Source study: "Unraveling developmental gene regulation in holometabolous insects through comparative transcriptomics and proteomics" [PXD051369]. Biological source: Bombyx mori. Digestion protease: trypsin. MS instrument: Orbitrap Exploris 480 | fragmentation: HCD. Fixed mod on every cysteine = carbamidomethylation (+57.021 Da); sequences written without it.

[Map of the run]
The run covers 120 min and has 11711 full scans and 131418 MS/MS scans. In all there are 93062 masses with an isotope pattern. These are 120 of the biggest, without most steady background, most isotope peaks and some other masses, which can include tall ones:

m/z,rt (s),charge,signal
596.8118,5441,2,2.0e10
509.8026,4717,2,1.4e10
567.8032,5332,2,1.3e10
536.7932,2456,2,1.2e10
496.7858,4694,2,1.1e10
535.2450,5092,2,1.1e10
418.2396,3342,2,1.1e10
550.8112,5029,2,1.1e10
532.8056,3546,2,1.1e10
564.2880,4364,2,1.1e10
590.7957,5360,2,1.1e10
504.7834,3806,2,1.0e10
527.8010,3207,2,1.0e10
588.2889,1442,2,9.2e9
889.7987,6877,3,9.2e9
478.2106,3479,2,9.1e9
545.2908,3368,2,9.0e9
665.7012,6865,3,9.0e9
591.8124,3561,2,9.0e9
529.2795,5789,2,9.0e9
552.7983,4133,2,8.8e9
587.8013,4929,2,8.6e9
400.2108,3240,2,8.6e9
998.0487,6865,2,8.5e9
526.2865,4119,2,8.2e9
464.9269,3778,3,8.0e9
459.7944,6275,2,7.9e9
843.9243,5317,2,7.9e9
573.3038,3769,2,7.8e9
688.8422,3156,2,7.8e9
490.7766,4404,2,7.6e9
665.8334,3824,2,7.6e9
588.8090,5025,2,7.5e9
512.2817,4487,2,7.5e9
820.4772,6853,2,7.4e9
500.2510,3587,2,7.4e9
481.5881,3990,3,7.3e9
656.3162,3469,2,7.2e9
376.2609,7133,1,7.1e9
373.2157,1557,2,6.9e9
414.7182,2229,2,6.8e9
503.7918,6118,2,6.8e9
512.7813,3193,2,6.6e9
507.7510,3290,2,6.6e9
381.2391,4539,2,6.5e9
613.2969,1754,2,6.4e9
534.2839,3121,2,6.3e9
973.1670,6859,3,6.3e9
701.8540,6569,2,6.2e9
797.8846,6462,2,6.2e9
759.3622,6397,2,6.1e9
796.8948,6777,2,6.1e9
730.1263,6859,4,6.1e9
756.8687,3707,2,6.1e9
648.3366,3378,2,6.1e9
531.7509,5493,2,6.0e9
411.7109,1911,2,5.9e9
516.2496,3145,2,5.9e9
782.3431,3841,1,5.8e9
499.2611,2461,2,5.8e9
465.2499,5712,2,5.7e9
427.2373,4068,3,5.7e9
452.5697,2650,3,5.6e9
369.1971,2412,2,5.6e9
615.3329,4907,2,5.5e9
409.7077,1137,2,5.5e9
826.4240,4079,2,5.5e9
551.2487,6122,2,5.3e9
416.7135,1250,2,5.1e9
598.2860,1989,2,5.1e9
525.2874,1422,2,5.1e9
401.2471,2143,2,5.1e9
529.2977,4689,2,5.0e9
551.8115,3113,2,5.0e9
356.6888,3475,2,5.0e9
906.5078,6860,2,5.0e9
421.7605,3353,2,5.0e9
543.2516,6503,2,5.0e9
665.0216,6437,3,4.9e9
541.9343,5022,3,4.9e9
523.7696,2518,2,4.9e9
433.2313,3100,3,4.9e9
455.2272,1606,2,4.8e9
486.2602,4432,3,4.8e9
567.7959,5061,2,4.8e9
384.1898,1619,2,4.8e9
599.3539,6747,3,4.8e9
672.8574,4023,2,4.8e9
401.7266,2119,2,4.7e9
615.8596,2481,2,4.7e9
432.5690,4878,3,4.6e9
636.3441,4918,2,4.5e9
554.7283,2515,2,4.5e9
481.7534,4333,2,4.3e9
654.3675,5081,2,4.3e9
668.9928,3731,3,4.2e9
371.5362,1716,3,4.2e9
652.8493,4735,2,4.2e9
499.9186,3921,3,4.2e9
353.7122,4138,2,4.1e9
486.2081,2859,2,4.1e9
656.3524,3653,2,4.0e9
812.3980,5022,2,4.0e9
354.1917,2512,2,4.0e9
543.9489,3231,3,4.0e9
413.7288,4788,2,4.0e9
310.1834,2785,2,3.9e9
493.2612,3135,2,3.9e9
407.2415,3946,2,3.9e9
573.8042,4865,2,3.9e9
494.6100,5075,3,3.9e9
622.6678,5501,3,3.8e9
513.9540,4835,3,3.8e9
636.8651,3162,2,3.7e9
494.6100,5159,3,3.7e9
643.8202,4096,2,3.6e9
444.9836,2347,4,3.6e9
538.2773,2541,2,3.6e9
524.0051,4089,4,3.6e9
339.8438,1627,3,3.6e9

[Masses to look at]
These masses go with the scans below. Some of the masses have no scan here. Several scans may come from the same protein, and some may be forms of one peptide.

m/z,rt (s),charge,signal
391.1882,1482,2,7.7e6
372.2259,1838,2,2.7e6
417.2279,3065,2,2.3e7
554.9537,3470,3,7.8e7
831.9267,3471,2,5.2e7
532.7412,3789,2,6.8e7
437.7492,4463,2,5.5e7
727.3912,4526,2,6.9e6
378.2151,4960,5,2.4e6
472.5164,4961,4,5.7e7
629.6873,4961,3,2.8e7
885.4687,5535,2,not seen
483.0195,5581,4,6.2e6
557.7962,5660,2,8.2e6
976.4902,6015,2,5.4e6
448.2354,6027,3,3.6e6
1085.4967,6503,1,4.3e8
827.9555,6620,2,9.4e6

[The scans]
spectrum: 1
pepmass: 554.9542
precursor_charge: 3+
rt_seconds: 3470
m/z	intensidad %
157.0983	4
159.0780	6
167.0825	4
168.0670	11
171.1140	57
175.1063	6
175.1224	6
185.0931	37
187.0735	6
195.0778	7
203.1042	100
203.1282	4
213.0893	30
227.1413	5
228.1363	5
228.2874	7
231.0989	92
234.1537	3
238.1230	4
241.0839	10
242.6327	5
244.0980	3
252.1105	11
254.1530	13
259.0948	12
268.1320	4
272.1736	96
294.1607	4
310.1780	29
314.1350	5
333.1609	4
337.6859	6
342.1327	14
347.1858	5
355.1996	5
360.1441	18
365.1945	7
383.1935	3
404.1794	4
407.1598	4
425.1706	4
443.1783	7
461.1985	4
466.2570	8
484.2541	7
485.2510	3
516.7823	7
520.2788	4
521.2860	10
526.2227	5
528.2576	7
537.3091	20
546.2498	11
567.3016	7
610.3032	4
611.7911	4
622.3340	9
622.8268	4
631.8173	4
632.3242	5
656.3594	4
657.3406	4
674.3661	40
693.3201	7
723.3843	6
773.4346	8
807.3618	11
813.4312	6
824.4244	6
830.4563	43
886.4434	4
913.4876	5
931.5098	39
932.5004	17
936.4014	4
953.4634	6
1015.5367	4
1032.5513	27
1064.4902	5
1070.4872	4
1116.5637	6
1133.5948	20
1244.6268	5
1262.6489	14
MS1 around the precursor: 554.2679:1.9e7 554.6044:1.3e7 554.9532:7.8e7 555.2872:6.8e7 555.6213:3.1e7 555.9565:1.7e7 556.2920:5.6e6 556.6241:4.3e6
Proposed peptides:
1. GITEETTTGVHNLYK [very strong, 99%]
From: Adenosylhomocysteinase (100101173, Q1HPU7)
Interpreted peaks: b2 (171.1140), y7 (830.4563), y5 (674.3661), y8 (931.5098), y2 (310.1780), y9 (1032.5513), y10 (1133.5948), y4 (537.3091), internal TEE (360.1441), internal TEE-H2O (342.1327), y11 (1262.6489), b3-H2O (254.1530), y6 (773.4346), y8²⁺ (466.2570), y9²⁺ (516.7823), internal HNLY (528.2576), y10²⁺ (567.3016), internal HNL (365.1945), y10-NH3 (1116.5637), y5²⁺ (337.6859), y7-NH3 (813.4312), y11²⁺+i (632.3242), y8-H2O (913.4876), y11-H2O (1244.6268), y4-NH3 (520.2788), y5-NH3 (657.3406), y11²⁺ (631.8173), y11-H2O²⁺ (622.8268), y9-NH3 (1015.5367), b12-H2O²⁺ (611.7911), b4-H2O (383.1935)

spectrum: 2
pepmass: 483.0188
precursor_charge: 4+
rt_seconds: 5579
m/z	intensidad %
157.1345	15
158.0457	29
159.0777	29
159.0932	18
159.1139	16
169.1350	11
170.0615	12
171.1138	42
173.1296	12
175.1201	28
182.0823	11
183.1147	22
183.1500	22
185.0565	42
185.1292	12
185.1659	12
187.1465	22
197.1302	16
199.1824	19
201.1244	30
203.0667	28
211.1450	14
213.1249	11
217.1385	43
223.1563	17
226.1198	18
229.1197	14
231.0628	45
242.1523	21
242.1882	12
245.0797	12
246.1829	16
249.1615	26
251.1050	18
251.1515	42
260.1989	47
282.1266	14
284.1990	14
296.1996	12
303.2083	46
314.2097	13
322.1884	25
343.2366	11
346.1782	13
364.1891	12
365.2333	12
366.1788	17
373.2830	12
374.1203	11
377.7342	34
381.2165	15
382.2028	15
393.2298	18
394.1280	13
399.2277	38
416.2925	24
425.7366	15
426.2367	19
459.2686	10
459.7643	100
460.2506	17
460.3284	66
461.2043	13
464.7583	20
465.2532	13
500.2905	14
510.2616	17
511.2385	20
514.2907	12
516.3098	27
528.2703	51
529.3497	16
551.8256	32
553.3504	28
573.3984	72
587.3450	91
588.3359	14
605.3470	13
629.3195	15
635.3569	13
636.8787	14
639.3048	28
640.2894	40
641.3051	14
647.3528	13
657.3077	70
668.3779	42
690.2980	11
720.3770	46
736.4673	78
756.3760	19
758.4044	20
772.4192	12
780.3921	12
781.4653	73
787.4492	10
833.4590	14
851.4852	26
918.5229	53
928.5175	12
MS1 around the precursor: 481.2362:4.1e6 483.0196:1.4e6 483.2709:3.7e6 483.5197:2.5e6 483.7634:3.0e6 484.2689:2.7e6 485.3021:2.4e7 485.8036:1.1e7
Proposed peptides:
1. [+42.0106]-KLDEEVAALHLDHLGVK [moderate, 80%]
2. K[+42.0106]LDEEVAALHLDHLGVK [very weak, 10%]
The peaks do not settle the modification site.
From: Adenosylhomocysteinase (100101173, Q1HPU7)
Interpreted peaks (best match): y8²⁺ (459.7643), y11²⁺ (587.3450), y7 (781.4653), b5 (657.3077), y8 (918.5229), b4 (528.2703), y3 (303.2083), b1 (171.1138), y6 (668.3779), b5-NH3 (640.2894), b3 (399.2277), y10²⁺ (551.8256), y5 (553.3504), b5-H2O (639.3048), y9²⁺ (516.3098), internal ALH (322.1884), y4 (416.2925), internal VAA (242.1523), b4-NH3 (511.2385), b6 (756.3760), internal AALH (393.2298), internal HLD (366.1788), b4-H2O (510.2616), y2 (246.1829), a5 (629.3195), b3-NH3 (382.2028), b3-H2O (381.2165), y12²⁺ (636.8787), b2 (284.1990), internal DEE (374.1203)

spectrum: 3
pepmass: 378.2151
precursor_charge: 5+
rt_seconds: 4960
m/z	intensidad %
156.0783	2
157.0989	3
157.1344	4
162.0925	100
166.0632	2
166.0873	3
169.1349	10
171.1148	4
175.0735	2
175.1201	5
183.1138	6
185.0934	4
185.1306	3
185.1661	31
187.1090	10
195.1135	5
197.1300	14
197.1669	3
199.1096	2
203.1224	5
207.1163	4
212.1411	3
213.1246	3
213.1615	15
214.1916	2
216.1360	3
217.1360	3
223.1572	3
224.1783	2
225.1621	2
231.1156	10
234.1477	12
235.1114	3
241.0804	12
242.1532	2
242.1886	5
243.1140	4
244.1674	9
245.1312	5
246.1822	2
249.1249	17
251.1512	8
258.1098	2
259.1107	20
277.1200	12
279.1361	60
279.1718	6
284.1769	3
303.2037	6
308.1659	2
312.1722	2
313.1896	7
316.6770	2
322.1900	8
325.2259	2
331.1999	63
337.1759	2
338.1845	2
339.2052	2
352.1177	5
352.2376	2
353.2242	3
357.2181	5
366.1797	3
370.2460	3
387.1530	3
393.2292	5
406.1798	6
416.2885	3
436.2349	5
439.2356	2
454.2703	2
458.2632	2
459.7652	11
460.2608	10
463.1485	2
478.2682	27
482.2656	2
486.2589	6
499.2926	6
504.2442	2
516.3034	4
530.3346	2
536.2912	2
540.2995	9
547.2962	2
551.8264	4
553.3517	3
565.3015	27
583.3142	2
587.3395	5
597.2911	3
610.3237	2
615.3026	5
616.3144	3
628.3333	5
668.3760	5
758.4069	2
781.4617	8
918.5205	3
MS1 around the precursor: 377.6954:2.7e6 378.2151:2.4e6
Proposed peptides:
1. KLDEEVAALHLDHLGVK [strong, 90%]
From: Adenosylhomocysteinase (100101173, Q1HPU7)
Interpreted peaks: y8²⁺ (459.7652), y7 (781.4617), y3 (303.2037), b4 (486.2589), b3 (357.2181), b5 (615.3026), b2 (242.1886), y11²⁺ (587.3395), y6 (668.3760), y10²⁺ (551.8264), y9²⁺ (516.3034), b5-H2O (597.2911), y4 (416.2885), y8 (918.5205), y5 (553.3517), b2-H2O (224.1783), y2 (246.1822), b3-H2O (339.2052), b2-NH3 (225.1621), a2 (214.1916), a4 (458.2632)

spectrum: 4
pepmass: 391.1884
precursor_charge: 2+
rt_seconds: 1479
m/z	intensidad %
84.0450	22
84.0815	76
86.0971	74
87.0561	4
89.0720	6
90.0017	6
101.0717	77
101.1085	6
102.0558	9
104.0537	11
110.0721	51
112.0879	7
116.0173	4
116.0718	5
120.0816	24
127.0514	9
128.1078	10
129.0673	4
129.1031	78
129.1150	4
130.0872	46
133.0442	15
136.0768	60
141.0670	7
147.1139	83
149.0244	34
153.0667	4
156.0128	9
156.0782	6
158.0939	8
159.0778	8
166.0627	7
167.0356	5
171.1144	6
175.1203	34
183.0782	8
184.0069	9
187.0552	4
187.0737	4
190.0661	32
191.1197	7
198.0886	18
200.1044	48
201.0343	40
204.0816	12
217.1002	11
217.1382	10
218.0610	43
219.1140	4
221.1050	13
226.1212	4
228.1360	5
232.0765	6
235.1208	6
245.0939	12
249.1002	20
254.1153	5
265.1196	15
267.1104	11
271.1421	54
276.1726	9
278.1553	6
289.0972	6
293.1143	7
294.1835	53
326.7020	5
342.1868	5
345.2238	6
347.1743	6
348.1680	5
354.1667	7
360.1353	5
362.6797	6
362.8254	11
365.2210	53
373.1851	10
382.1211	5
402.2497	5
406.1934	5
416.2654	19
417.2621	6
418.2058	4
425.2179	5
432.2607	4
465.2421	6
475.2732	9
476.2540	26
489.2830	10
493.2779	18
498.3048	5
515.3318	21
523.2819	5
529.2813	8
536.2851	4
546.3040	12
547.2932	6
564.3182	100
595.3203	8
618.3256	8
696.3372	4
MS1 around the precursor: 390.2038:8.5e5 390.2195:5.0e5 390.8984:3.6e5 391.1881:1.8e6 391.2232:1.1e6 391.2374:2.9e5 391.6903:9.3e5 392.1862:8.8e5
Proposed peptides:
1. GCAQAFK [very strong, 99%]
From: Adenosylhomocysteinase (100101173, Q1HPU7)
Interpreted peaks: y5 (564.3182), y1 (147.1139), y1-H2O (129.1031), imm. Q (101.0717), imm. K-NH3 (84.0815), internal AQA (271.1421), y2 (294.1835), y3 (365.2210), y1-NH3 (130.0872), b2 (218.0610), a2 (190.0661), y4-NH3 (476.2540), imm. F (120.0816), imm. Q-NH3 (84.0450), y4 (493.2779), imm. C(cam) (133.0442), y2-H2O (276.1726), y4-H2O (475.2732), y6-NH3²⁺ (354.1667), y6²⁺ (362.6797), internal QAF (347.1743), y5-NH3 (547.2932), imm. K (101.1085), b3 (289.0972), internal CAQ (360.1353)

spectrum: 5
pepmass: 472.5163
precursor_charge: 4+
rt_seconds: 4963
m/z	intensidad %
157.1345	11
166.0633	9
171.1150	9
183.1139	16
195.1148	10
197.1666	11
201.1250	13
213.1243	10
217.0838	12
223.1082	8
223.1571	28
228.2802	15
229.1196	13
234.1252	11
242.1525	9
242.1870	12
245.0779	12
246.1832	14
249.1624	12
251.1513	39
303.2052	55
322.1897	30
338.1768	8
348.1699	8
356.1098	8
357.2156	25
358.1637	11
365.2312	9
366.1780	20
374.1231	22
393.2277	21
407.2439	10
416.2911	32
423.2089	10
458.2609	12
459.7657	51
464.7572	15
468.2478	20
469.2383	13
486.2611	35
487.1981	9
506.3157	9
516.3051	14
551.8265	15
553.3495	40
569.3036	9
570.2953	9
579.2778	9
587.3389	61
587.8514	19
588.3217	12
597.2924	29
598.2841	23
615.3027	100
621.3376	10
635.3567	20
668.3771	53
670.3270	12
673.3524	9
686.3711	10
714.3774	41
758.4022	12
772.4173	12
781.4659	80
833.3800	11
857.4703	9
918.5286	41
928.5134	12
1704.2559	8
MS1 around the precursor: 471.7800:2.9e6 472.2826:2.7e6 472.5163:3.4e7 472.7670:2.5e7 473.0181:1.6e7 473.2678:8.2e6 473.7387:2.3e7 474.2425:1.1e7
Same neutral mass as scan 3, at another charge and at about the same time. The peaks in common include that scan's y5, y6, y7, y8, y8²⁺, y9²⁺, y10²⁺ and y11²⁺.
Proposed peptides:
1. KLDEEVAALHLDHLGVK [very strong, 99%]
From: Adenosylhomocysteinase (100101173, Q1HPU7)
Interpreted peaks: b5 (615.3027), y7 (781.4659), y11²⁺ (587.3389), y3 (303.2052), y6 (668.3771), y8²⁺ (459.7657), y8 (918.5286), b6 (714.3774), y5 (553.3495), internal LH (251.1513), b4 (486.2611), y4 (416.2911), internal ALH (322.1897), b5-H2O (597.2924), internal LH-CO (223.1571), b3 (357.2156), b5-NH3 (598.2841), internal DEE (374.1231), internal AALH (393.2277), b4-H2O (468.2478), internal HLD (366.1780), y10²⁺ (551.8265), y9²⁺ (516.3051), y2 (246.1832), internal LD-CO (201.1250), internal LD (229.1196), b4-NH3 (469.2383), b2 (242.1870), internal DE-CO (217.0838), internal DE (245.0779), internal LDE (358.1637), internal HLGV (407.2439), internal VA (171.1150), internal VAA (242.1525), internal DEE-H2O (356.1098)

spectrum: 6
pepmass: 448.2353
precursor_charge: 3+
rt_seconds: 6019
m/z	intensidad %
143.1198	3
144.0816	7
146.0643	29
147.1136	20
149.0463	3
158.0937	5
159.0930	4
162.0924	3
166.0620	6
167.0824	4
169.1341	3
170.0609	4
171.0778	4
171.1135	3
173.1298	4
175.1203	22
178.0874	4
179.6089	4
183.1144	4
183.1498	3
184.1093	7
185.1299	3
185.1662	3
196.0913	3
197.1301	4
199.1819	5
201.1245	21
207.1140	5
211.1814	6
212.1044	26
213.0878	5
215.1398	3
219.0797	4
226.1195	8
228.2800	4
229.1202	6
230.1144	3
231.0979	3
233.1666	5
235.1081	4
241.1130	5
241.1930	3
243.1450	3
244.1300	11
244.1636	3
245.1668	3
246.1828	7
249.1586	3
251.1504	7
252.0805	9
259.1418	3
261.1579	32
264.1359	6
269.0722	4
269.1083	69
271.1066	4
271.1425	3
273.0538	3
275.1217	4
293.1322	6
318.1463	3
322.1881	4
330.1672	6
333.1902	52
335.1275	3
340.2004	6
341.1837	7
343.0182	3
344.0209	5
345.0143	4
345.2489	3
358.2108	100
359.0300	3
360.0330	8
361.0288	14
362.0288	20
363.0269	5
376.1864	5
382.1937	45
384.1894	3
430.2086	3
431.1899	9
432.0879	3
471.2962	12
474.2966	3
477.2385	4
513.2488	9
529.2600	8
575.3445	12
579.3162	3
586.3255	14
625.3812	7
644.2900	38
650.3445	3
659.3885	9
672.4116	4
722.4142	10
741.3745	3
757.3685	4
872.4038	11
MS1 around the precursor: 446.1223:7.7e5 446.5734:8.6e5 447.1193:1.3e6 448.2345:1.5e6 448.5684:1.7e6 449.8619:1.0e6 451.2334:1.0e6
Proposed peptides:
1. MHLFDIDIPNK [very strong, 99%]
From: omega-amidase (101736797, A0A8R2ASI7)
Interpreted peaks: y3 (358.2108), b2 (269.1083), b3 (382.1937), b5 (644.2900), y2 (261.1579), internal PN (212.1044), internal DI-CO (201.1245), y1 (147.1136), y5 (586.3255), y4 (471.2962), b7 (872.4038), y2-NH3 (244.1300), internal HLFD (513.2488), b4 (529.2600), y3-NH3 (341.1837), internal PN-CO (184.1093), internal HL (251.1504), internal DI (229.1202), y3-H2O (340.2004), a2 (241.1130), internal LFD (376.1864), y3²⁺ (179.6089), b6 (757.3685), y2-H2O (243.1450)

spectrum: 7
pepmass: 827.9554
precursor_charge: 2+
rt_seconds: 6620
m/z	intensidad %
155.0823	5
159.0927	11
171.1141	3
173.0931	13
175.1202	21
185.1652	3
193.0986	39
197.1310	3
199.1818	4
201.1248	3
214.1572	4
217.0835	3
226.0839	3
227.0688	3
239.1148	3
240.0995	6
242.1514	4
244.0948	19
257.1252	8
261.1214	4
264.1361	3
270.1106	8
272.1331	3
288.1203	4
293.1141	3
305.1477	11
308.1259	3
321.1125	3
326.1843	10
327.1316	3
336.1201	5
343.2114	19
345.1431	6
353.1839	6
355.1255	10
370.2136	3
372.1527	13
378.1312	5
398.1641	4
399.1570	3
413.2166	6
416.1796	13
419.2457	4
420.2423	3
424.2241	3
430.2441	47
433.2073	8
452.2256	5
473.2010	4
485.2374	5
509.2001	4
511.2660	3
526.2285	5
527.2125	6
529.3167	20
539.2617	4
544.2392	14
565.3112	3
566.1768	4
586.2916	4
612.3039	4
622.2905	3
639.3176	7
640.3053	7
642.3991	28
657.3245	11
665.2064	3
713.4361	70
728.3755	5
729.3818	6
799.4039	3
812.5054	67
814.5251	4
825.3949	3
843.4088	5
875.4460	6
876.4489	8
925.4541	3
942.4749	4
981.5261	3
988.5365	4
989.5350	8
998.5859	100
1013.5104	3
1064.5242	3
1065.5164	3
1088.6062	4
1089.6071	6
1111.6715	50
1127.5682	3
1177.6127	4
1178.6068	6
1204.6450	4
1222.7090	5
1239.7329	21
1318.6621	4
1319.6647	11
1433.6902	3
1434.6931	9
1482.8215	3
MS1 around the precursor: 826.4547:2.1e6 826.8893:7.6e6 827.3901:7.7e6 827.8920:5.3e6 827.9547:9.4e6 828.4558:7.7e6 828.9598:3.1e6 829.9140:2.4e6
Proposed peptides:
1. ATDQQLWVALVSPAR [very strong, 99%]
From: omega-amidase (101736797, A0A8R2ASI7)
Interpreted peaks: y9 (998.5859), y7 (713.4361), y8 (812.5054), y10 (1111.6715), y4 (430.2441), y6 (642.3991), y11 (1239.7329), y1 (175.1202), y5 (529.3167), internal DQ (244.0948), y3 (343.2114), b5 (544.2392), internal DQQ (372.1527), b4 (416.1796), b2 (173.0931), imm. W (159.0927), b6 (657.3245), y3-NH3 (326.1843), internal QQ (257.1252), b3-H2O (270.1106), b6-NH3 (640.3053), b6-H2O (639.3176), b5-NH3 (527.2125), internal TDQ (345.1431), y4-NH3 (413.2166), b2-H2O (155.0823), b7 (843.4088), internal DQQL (485.2374), b5-H2O (526.2285), y11-NH3 (1222.7090), internal QL (242.1514), b3 (288.1203), b8 (942.4749), internal TDQQ (473.2010), internal QL-CO (214.1572), b7-H2O (825.3949), internal TDQ-H2O (327.1316), internal QQL (370.2136), internal TD (217.0835), internal VA (171.1141), b4-NH3 (399.1570), b8-NH3 (925.4541), b9 (1013.5104), y13 (1482.8215)

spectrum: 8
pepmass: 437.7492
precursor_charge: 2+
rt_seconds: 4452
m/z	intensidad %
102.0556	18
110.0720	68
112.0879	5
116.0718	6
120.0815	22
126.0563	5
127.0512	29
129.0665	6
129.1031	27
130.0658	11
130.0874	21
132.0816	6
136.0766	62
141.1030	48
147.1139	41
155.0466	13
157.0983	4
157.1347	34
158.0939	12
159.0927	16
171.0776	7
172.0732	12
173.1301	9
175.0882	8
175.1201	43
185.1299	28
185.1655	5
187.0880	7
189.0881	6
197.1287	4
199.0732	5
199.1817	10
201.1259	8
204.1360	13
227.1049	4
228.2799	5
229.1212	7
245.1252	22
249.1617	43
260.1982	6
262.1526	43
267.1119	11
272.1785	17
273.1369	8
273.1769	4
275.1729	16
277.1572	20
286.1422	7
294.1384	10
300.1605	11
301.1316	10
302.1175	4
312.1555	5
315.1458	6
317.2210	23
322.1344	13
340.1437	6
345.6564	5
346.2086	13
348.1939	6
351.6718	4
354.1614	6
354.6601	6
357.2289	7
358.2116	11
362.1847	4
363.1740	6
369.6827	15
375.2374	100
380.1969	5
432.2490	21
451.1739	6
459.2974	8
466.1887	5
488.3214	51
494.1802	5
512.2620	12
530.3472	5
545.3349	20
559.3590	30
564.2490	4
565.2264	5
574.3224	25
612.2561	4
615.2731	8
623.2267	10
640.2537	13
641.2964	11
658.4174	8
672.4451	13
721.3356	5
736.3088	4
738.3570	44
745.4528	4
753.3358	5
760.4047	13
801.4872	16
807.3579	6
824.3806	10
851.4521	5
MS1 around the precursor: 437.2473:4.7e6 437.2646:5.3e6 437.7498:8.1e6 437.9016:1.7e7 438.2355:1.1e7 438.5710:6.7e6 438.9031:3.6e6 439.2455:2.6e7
Proposed peptides:
1. ESLLDGIK [strong, 90%]
From: Adenosylhomocysteinase (100101173, Q1HPU7)
Interpreted peaks: y1 (147.1139), y1-H2O (129.1031), y3 (317.2210), y1-NH3 (130.0874), y4 (432.2490), y5 (545.3349), a1 (102.0556), y6 (658.4174), y2 (260.1982), a2 (189.0881), b2-H2O (199.0732), b3-H2O (312.1555), y7 (745.4528)

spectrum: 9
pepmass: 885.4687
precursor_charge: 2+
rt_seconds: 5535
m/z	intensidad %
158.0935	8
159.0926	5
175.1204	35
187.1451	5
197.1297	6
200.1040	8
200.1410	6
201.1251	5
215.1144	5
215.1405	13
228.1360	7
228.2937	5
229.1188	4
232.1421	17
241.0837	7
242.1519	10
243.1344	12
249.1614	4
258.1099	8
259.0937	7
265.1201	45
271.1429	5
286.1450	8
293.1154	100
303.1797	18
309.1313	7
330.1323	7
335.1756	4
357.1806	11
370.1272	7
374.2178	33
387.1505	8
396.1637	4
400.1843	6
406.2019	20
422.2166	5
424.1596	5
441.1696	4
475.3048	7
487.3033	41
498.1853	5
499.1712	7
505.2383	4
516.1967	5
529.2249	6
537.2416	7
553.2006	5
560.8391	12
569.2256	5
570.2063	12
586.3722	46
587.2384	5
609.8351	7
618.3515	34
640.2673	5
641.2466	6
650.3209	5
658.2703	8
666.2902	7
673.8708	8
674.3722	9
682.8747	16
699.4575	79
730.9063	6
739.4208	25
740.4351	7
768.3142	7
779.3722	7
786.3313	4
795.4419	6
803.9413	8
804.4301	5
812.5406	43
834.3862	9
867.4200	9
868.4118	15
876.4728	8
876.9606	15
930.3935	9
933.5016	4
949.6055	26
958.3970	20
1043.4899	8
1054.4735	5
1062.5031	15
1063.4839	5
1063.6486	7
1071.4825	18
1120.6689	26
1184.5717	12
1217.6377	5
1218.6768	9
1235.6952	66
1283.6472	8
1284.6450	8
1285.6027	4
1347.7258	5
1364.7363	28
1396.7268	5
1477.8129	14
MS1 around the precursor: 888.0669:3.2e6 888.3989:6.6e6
Proposed peptides:
1. YELEN[+0.9840]GNHIIVLAAGR [very strong, 99%]
From: Adenosylhomocysteinase (100101173, Q1HPU7)
Interpreted peaks: b2 (293.1154), y7 (699.4575), y12 (1235.6952), y6 (586.3722), a2 (265.1201), y8 (812.5406), y5 (487.3033), y1 (175.1204), y12²⁺ (618.3515), y4 (374.2178), y13 (1364.7363), y9 (949.6055), y11 (1120.6689), y14²⁺ (739.4208), b8 (958.3970), b3 (406.2019), y3 (303.1797), b9 (1071.4825), y2 (232.1421), y13²⁺ (682.8747), parent-NH3²⁺ (876.9606), y14 (1477.8129), internal EL-CO (215.1405), y11²⁺ (560.8391), internal EL (243.1344), b10 (1184.5717), y13-H2O²⁺+i (674.3722), y12-NH3 (1218.6768), y1-NH3 (158.0935), parent-H2O²⁺ (876.4728), b11+i (1284.6450), y15²⁺ (803.9413), b11 (1283.6472), a9 (1043.4899), internal AAG (200.1040), y13-H2O²⁺ (673.8708), internal GNH (309.1313), y10 (1063.6486), y9²⁺ (475.3048), y12-NH3²⁺ (609.8351), y14-NH3²⁺ (730.9063), internal N[+0.9840]GNH (424.1596), internal GNHI (422.2166), b12 (1396.7268), y13-NH3 (1347.7258), y2-NH3 (215.1144)

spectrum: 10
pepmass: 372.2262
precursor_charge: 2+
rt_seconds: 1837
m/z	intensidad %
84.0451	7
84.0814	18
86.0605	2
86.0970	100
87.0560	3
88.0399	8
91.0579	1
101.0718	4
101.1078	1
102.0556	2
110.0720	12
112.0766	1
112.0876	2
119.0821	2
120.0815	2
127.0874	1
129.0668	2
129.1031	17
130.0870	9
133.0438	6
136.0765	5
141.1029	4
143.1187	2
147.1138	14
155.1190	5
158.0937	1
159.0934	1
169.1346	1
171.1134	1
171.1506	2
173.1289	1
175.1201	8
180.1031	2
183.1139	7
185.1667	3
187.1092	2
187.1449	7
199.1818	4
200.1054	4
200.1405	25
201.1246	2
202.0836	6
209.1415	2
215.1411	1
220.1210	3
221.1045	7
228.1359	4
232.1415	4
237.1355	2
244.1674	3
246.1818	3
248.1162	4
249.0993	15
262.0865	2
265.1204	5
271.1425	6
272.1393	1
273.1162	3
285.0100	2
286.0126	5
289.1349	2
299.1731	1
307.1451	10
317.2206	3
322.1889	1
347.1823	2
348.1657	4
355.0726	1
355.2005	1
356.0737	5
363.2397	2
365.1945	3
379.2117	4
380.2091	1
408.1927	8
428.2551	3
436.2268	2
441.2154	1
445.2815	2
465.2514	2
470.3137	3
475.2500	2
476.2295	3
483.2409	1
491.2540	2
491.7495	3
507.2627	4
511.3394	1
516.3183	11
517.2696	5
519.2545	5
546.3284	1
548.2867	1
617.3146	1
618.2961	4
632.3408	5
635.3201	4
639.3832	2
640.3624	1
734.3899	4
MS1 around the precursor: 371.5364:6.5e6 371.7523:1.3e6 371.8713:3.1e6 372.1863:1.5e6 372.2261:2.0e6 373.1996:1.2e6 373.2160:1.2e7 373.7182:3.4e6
Proposed peptides:
1. NIAQAVK [strong, 90%]
From: omega-amidase (101736797, A0A8R2ASI7)
Interpreted peaks: imm. L/I (86.0970), a2 (200.1405), imm. K-NH3 (84.0814), y1-H2O (129.1031), y1 (147.1138), y5 (516.3183), y1-NH3 (130.0870), imm. Q-NH3 (84.0451), internal AQA (271.1425), imm. Q (101.0718), b2 (228.1359), y4-NH3 (428.2551), y3 (317.2206), a1 (87.0560), y2 (246.1818), y4 (445.2815), b3 (299.1731), imm. K (101.1078)
Likely co-fragmented peptide: IQHVQVTCK [z=3] - y2 (307.1451), b3 (379.2117), y3 (408.1927), y4 (507.2627), y5 (635.3201), y6 (734.3899)

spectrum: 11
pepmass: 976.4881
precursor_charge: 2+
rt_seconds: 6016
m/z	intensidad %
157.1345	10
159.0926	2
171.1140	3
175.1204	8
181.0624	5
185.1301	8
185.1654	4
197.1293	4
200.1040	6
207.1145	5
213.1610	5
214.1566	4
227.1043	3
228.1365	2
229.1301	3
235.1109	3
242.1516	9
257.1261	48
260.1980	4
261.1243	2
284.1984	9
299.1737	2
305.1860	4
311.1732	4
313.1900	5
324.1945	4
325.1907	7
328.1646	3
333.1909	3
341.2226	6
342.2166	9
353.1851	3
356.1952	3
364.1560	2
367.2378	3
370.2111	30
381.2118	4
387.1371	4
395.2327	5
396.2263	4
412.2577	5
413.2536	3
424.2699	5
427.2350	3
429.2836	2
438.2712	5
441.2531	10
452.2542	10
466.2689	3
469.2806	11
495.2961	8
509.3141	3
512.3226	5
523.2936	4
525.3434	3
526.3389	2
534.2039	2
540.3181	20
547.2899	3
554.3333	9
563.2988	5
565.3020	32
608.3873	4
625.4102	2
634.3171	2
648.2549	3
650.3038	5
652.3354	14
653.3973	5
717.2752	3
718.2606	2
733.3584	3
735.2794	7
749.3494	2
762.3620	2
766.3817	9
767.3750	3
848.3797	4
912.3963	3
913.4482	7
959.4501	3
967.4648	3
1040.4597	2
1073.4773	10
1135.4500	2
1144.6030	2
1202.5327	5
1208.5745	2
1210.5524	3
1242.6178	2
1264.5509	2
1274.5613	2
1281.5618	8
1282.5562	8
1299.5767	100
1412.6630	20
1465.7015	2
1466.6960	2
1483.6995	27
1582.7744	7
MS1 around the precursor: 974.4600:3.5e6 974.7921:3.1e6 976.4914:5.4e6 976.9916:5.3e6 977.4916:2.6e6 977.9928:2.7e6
Proposed peptides:
1. GAQLVALPECFNSPYGTK [very strong, 99%]
From: omega-amidase (101736797, A0A8R2ASI7)
Interpreted peaks: y11 (1299.5767), b3 (257.1261), y5 (565.3020), b4 (370.2111), y13 (1483.6995), b6 (540.3181), y12 (1412.6630), y6 (652.3354), b5 (469.2806), internal AL-CO (157.1345), y9 (1073.4773), b5-NH3 (452.2542), internal LVA (284.1984), y7 (766.3817), internal QL (242.1516), a4 (342.2166), y11-NH3 (1282.5562), internal AL (185.1301), y11-H2O (1281.5618), y14 (1582.7744), internal PECFNS (735.2794), y8 (913.4482), internal AQ (200.1040), internal QLV (341.2226), internal AQL (313.1900), internal LV (213.1610), internal AQLV (412.2577), b7 (653.3973), a6 (512.3226), y10 (1202.5327), internal PEC (387.1371), y3 (305.1860), b6-NH3 (523.2936), internal QL-CO (214.1566), internal LV-CO (185.1654), y5-H2O (547.2899), internal VA (171.1140), b4-NH3 (353.1851), a3 (229.1301), internal PE (227.1043), internal PECF (534.2039), y13-H2O+i (1466.6960), a7 (625.4102), y13-H2O (1465.7015), internal PY (261.1243), y7-NH3 (749.3494)

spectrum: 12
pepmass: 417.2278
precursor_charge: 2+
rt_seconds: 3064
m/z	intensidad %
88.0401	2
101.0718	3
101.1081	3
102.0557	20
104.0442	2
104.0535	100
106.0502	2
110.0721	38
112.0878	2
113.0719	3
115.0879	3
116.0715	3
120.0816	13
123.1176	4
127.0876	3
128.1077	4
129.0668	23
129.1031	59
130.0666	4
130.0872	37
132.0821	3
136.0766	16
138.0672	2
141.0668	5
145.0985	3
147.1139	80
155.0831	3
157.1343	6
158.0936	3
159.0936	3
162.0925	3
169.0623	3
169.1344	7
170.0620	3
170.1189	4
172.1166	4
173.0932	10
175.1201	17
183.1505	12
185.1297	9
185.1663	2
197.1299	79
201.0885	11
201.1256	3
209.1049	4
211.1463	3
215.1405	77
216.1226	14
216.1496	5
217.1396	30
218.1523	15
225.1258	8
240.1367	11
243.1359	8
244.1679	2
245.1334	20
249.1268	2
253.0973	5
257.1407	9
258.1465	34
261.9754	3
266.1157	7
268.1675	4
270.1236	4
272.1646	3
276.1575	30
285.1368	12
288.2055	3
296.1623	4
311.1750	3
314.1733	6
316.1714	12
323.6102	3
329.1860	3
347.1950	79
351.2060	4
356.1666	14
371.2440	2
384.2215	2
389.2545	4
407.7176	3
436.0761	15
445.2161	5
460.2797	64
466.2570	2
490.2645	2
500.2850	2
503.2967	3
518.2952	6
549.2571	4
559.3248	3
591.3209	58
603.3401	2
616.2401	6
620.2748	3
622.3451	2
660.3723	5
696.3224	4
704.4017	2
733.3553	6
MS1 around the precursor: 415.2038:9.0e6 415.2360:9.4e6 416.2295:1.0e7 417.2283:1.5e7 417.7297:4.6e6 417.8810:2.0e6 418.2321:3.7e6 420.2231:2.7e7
Proposed peptides:
1. EIMLAEK [strong, 95%]
From: Adenosylhomocysteinase (100101173, Q1HPU7)
Interpreted peaks: imm. M (104.0535), y1 (147.1139), y3 (347.1950), a2 (215.1405), y4 (460.2797), y1-H2O (129.1031), y5 (591.3209), y1-NH3 (130.0872), y2-H2O (258.1465), internal IM-CO (217.1396), y2 (276.1575), internal IM (245.1334), a1 (102.0557), b3-H2O (356.1666), internal MLA (316.1714), internal AE (201.0885), internal AE-CO (173.0932), internal LA (185.1297), b2-H2O (225.1258), b2 (243.1359), internal LAE (314.1733), internal LA-CO (157.1343), internal MLAE (445.2161), y5²⁺ (296.1623), imm. K (101.1081), y3-H2O (329.1860), y6 (704.4017)

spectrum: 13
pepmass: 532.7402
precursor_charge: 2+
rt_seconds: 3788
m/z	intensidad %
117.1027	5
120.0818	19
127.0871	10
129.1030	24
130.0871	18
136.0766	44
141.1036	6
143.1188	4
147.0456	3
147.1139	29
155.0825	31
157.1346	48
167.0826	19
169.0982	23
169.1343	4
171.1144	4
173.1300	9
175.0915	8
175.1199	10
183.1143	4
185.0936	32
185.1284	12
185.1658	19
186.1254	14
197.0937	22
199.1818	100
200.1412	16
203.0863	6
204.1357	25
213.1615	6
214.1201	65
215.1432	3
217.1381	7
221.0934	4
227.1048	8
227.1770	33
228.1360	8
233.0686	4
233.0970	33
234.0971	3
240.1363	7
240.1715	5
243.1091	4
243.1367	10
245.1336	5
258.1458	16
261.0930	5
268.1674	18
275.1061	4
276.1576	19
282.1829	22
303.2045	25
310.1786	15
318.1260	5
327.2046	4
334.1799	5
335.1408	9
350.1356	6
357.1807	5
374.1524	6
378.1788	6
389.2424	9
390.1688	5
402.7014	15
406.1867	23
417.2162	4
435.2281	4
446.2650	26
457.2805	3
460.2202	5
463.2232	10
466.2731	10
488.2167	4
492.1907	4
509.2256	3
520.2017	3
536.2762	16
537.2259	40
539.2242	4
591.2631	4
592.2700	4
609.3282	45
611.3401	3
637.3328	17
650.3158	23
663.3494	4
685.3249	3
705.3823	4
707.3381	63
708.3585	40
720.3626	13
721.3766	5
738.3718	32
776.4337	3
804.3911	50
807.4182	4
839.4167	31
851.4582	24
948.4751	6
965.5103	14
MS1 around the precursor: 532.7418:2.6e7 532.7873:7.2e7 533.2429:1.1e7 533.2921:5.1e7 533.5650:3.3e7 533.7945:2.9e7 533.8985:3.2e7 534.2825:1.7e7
Proposed peptides:
1. EMPGLMACR [very strong, 99%]
From: Adenosylhomocysteinase (100101173, Q1HPU7)
Interpreted peaks: y6 (707.3381), y7 (804.3911), y4 (537.2259), a2 (233.0970), y3 (406.1867), y5 (650.3158), y7²⁺ (402.7014), y1 (175.1199), b2 (261.0930), y2-NH3 (318.1260), y4-NH3 (520.2017)
Likely co-fragmented peptide: VNIEYGLEK [z=2] - y1 (147.1139), b2 (214.1201), y2 (276.1576), b3 (327.2046), y3 (389.2424), y4 (446.2650), y5 (609.3282), y6 (738.3718), y7 (851.4582)

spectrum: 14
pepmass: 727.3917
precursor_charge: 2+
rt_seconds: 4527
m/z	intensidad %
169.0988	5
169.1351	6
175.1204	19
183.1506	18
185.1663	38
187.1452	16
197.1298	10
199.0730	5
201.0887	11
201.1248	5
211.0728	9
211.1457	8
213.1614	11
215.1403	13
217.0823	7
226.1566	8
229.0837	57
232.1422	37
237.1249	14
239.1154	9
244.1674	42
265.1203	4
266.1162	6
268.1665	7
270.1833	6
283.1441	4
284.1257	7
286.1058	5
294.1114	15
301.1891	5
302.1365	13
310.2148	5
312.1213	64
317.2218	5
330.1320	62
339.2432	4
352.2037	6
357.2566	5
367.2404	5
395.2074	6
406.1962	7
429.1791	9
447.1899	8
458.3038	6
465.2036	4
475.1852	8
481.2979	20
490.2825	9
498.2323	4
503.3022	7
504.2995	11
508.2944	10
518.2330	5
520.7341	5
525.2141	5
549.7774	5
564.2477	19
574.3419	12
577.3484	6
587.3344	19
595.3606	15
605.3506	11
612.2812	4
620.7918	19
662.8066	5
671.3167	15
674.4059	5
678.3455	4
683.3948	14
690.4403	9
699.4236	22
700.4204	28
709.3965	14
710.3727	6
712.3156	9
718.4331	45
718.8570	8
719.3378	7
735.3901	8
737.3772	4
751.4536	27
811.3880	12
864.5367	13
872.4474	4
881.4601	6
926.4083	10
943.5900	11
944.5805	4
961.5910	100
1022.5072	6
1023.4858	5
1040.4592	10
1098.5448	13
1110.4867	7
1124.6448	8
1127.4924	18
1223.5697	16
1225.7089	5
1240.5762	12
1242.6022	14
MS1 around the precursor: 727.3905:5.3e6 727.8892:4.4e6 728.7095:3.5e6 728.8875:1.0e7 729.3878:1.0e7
Proposed peptides:
1. [+42.0106]-ADTYPIGVHTLPK [strong, 85%]
From: Adenosylhomocysteinase (100101173, Q1HPU7)
Interpreted peaks: y9 (961.5910), b3-H2O (312.1213), b3 (330.1320), b2 (229.0837), y2 (244.1674), y7 (751.4536), y9²⁺ (481.2979), y5 (595.3606), y8 (864.5367), a3 (302.1365), internal PIGVH (504.2995), a2 (201.0887), b2-H2O (211.0728), b4-H2O (475.1852), y2-H2O (226.1566), y10 (1124.6448), internal PIG (268.1665), y5-H2O (577.3484), internal IGV (270.1833), internal HTL (352.2037), y4 (458.3038), internal GVHT (395.2074), y3 (357.2566), y11 (1225.7089), y3-H2O (339.2432)

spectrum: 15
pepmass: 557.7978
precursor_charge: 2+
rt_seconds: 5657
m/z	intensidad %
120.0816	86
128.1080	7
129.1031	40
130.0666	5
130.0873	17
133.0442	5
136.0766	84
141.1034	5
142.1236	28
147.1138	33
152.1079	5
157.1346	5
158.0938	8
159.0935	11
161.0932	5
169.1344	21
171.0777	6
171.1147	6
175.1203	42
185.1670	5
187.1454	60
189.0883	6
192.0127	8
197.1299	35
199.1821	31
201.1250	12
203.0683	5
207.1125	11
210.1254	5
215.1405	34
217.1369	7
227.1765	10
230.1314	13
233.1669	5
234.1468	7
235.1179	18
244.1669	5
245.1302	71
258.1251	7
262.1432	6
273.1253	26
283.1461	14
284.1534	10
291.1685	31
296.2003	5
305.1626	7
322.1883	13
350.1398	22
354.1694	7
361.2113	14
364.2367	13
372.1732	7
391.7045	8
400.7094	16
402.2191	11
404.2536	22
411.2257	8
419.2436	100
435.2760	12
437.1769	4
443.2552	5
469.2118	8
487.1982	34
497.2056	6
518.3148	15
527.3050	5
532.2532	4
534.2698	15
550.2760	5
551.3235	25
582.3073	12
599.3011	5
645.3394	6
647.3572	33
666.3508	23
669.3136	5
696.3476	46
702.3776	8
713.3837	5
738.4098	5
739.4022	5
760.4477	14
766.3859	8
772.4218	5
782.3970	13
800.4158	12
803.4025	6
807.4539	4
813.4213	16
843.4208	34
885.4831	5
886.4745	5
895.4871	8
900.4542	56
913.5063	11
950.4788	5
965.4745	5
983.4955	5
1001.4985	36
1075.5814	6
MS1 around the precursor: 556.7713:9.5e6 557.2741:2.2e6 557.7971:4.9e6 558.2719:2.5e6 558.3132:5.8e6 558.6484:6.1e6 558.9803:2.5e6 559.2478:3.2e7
Proposed peptides:
1. ITSFDFLGSK [very strong, 99%]
From: omega-amidase (101736797, A0A8R2ASI7)
Interpreted peaks: imm. F (120.0816), a2 (187.1454), y8 (900.4542), y1-H2O (129.1031), y9 (1001.4985), b2-H2O (197.1299), b2 (215.1405), y1 (147.1138), y3 (291.1685), y5 (551.3235), y6 (666.3508), internal SFD (350.1398), y4 (404.2536), y1-NH3 (130.0873), y7 (813.4213), y2 (234.1468), internal SFDF (497.2056), y9-H2O (983.4955)

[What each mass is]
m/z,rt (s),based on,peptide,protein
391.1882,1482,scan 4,GCAQAFK,Adenosylhomocysteinase (Q1HPU7)
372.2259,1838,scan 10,NIAQAVK,omega-amidase (A0A8R2ASI7)
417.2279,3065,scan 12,EIMLAEK,Adenosylhomocysteinase (Q1HPU7)
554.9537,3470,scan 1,GITEETTTGVHNLYK,Adenosylhomocysteinase (Q1HPU7)
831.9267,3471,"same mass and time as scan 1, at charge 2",GITEETTTGVHNLYK,Adenosylhomocysteinase (Q1HPU7)
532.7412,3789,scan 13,EMPGLMACR,Adenosylhomocysteinase (Q1HPU7)
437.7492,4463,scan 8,ESLLDGIK,Adenosylhomocysteinase (Q1HPU7)
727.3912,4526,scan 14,[+42.0106]-ADTYPIGVHTLPK,Adenosylhomocysteinase (Q1HPU7)
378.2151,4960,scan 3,KLDEEVAALHLDHLGVK,Adenosylhomocysteinase (Q1HPU7)
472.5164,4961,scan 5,KLDEEVAALHLDHLGVK,Adenosylhomocysteinase (Q1HPU7)
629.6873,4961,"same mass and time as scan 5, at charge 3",KLDEEVAALHLDHLGVK,Adenosylhomocysteinase (Q1HPU7)
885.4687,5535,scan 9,YELEN[+0.9840]GNHIIVLAAGR,Adenosylhomocysteinase (Q1HPU7)
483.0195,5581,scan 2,[+42.0106]-KLDEEVAALHLDHLGVK (site uncertain),Adenosylhomocysteinase (Q1HPU7)
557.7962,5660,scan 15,ITSFDFLGSK,omega-amidase (A0A8R2ASI7)
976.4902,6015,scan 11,GAQLVALPECFNSPYGTK,omega-amidase (A0A8R2ASI7)
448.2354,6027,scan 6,MHLFDIDIPNK,omega-amidase (A0A8R2ASI7)
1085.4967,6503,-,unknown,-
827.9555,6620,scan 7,ATDQQLWVALVSPAR,omega-amidase (A0A8R2ASI7)

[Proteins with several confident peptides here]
- Scans 1, 2, 3, 4, 5, 8, 9, 12, 13 and 14: 8 peptides of Adenosylhomocysteinase (100101173, Q1HPU7). These scans cover residues 19-34, 151-165, 196-203, 226-232, 326-341 and 374-403 of its 430 residues.
- Scans 6, 7, 10, 11 and 15: 5 peptides of omega-amidase (101736797, A0A8R2ASI7). These scans cover residues 38-44, 53-70, 132-142, 157-166 and 215-229 of its 294 residues.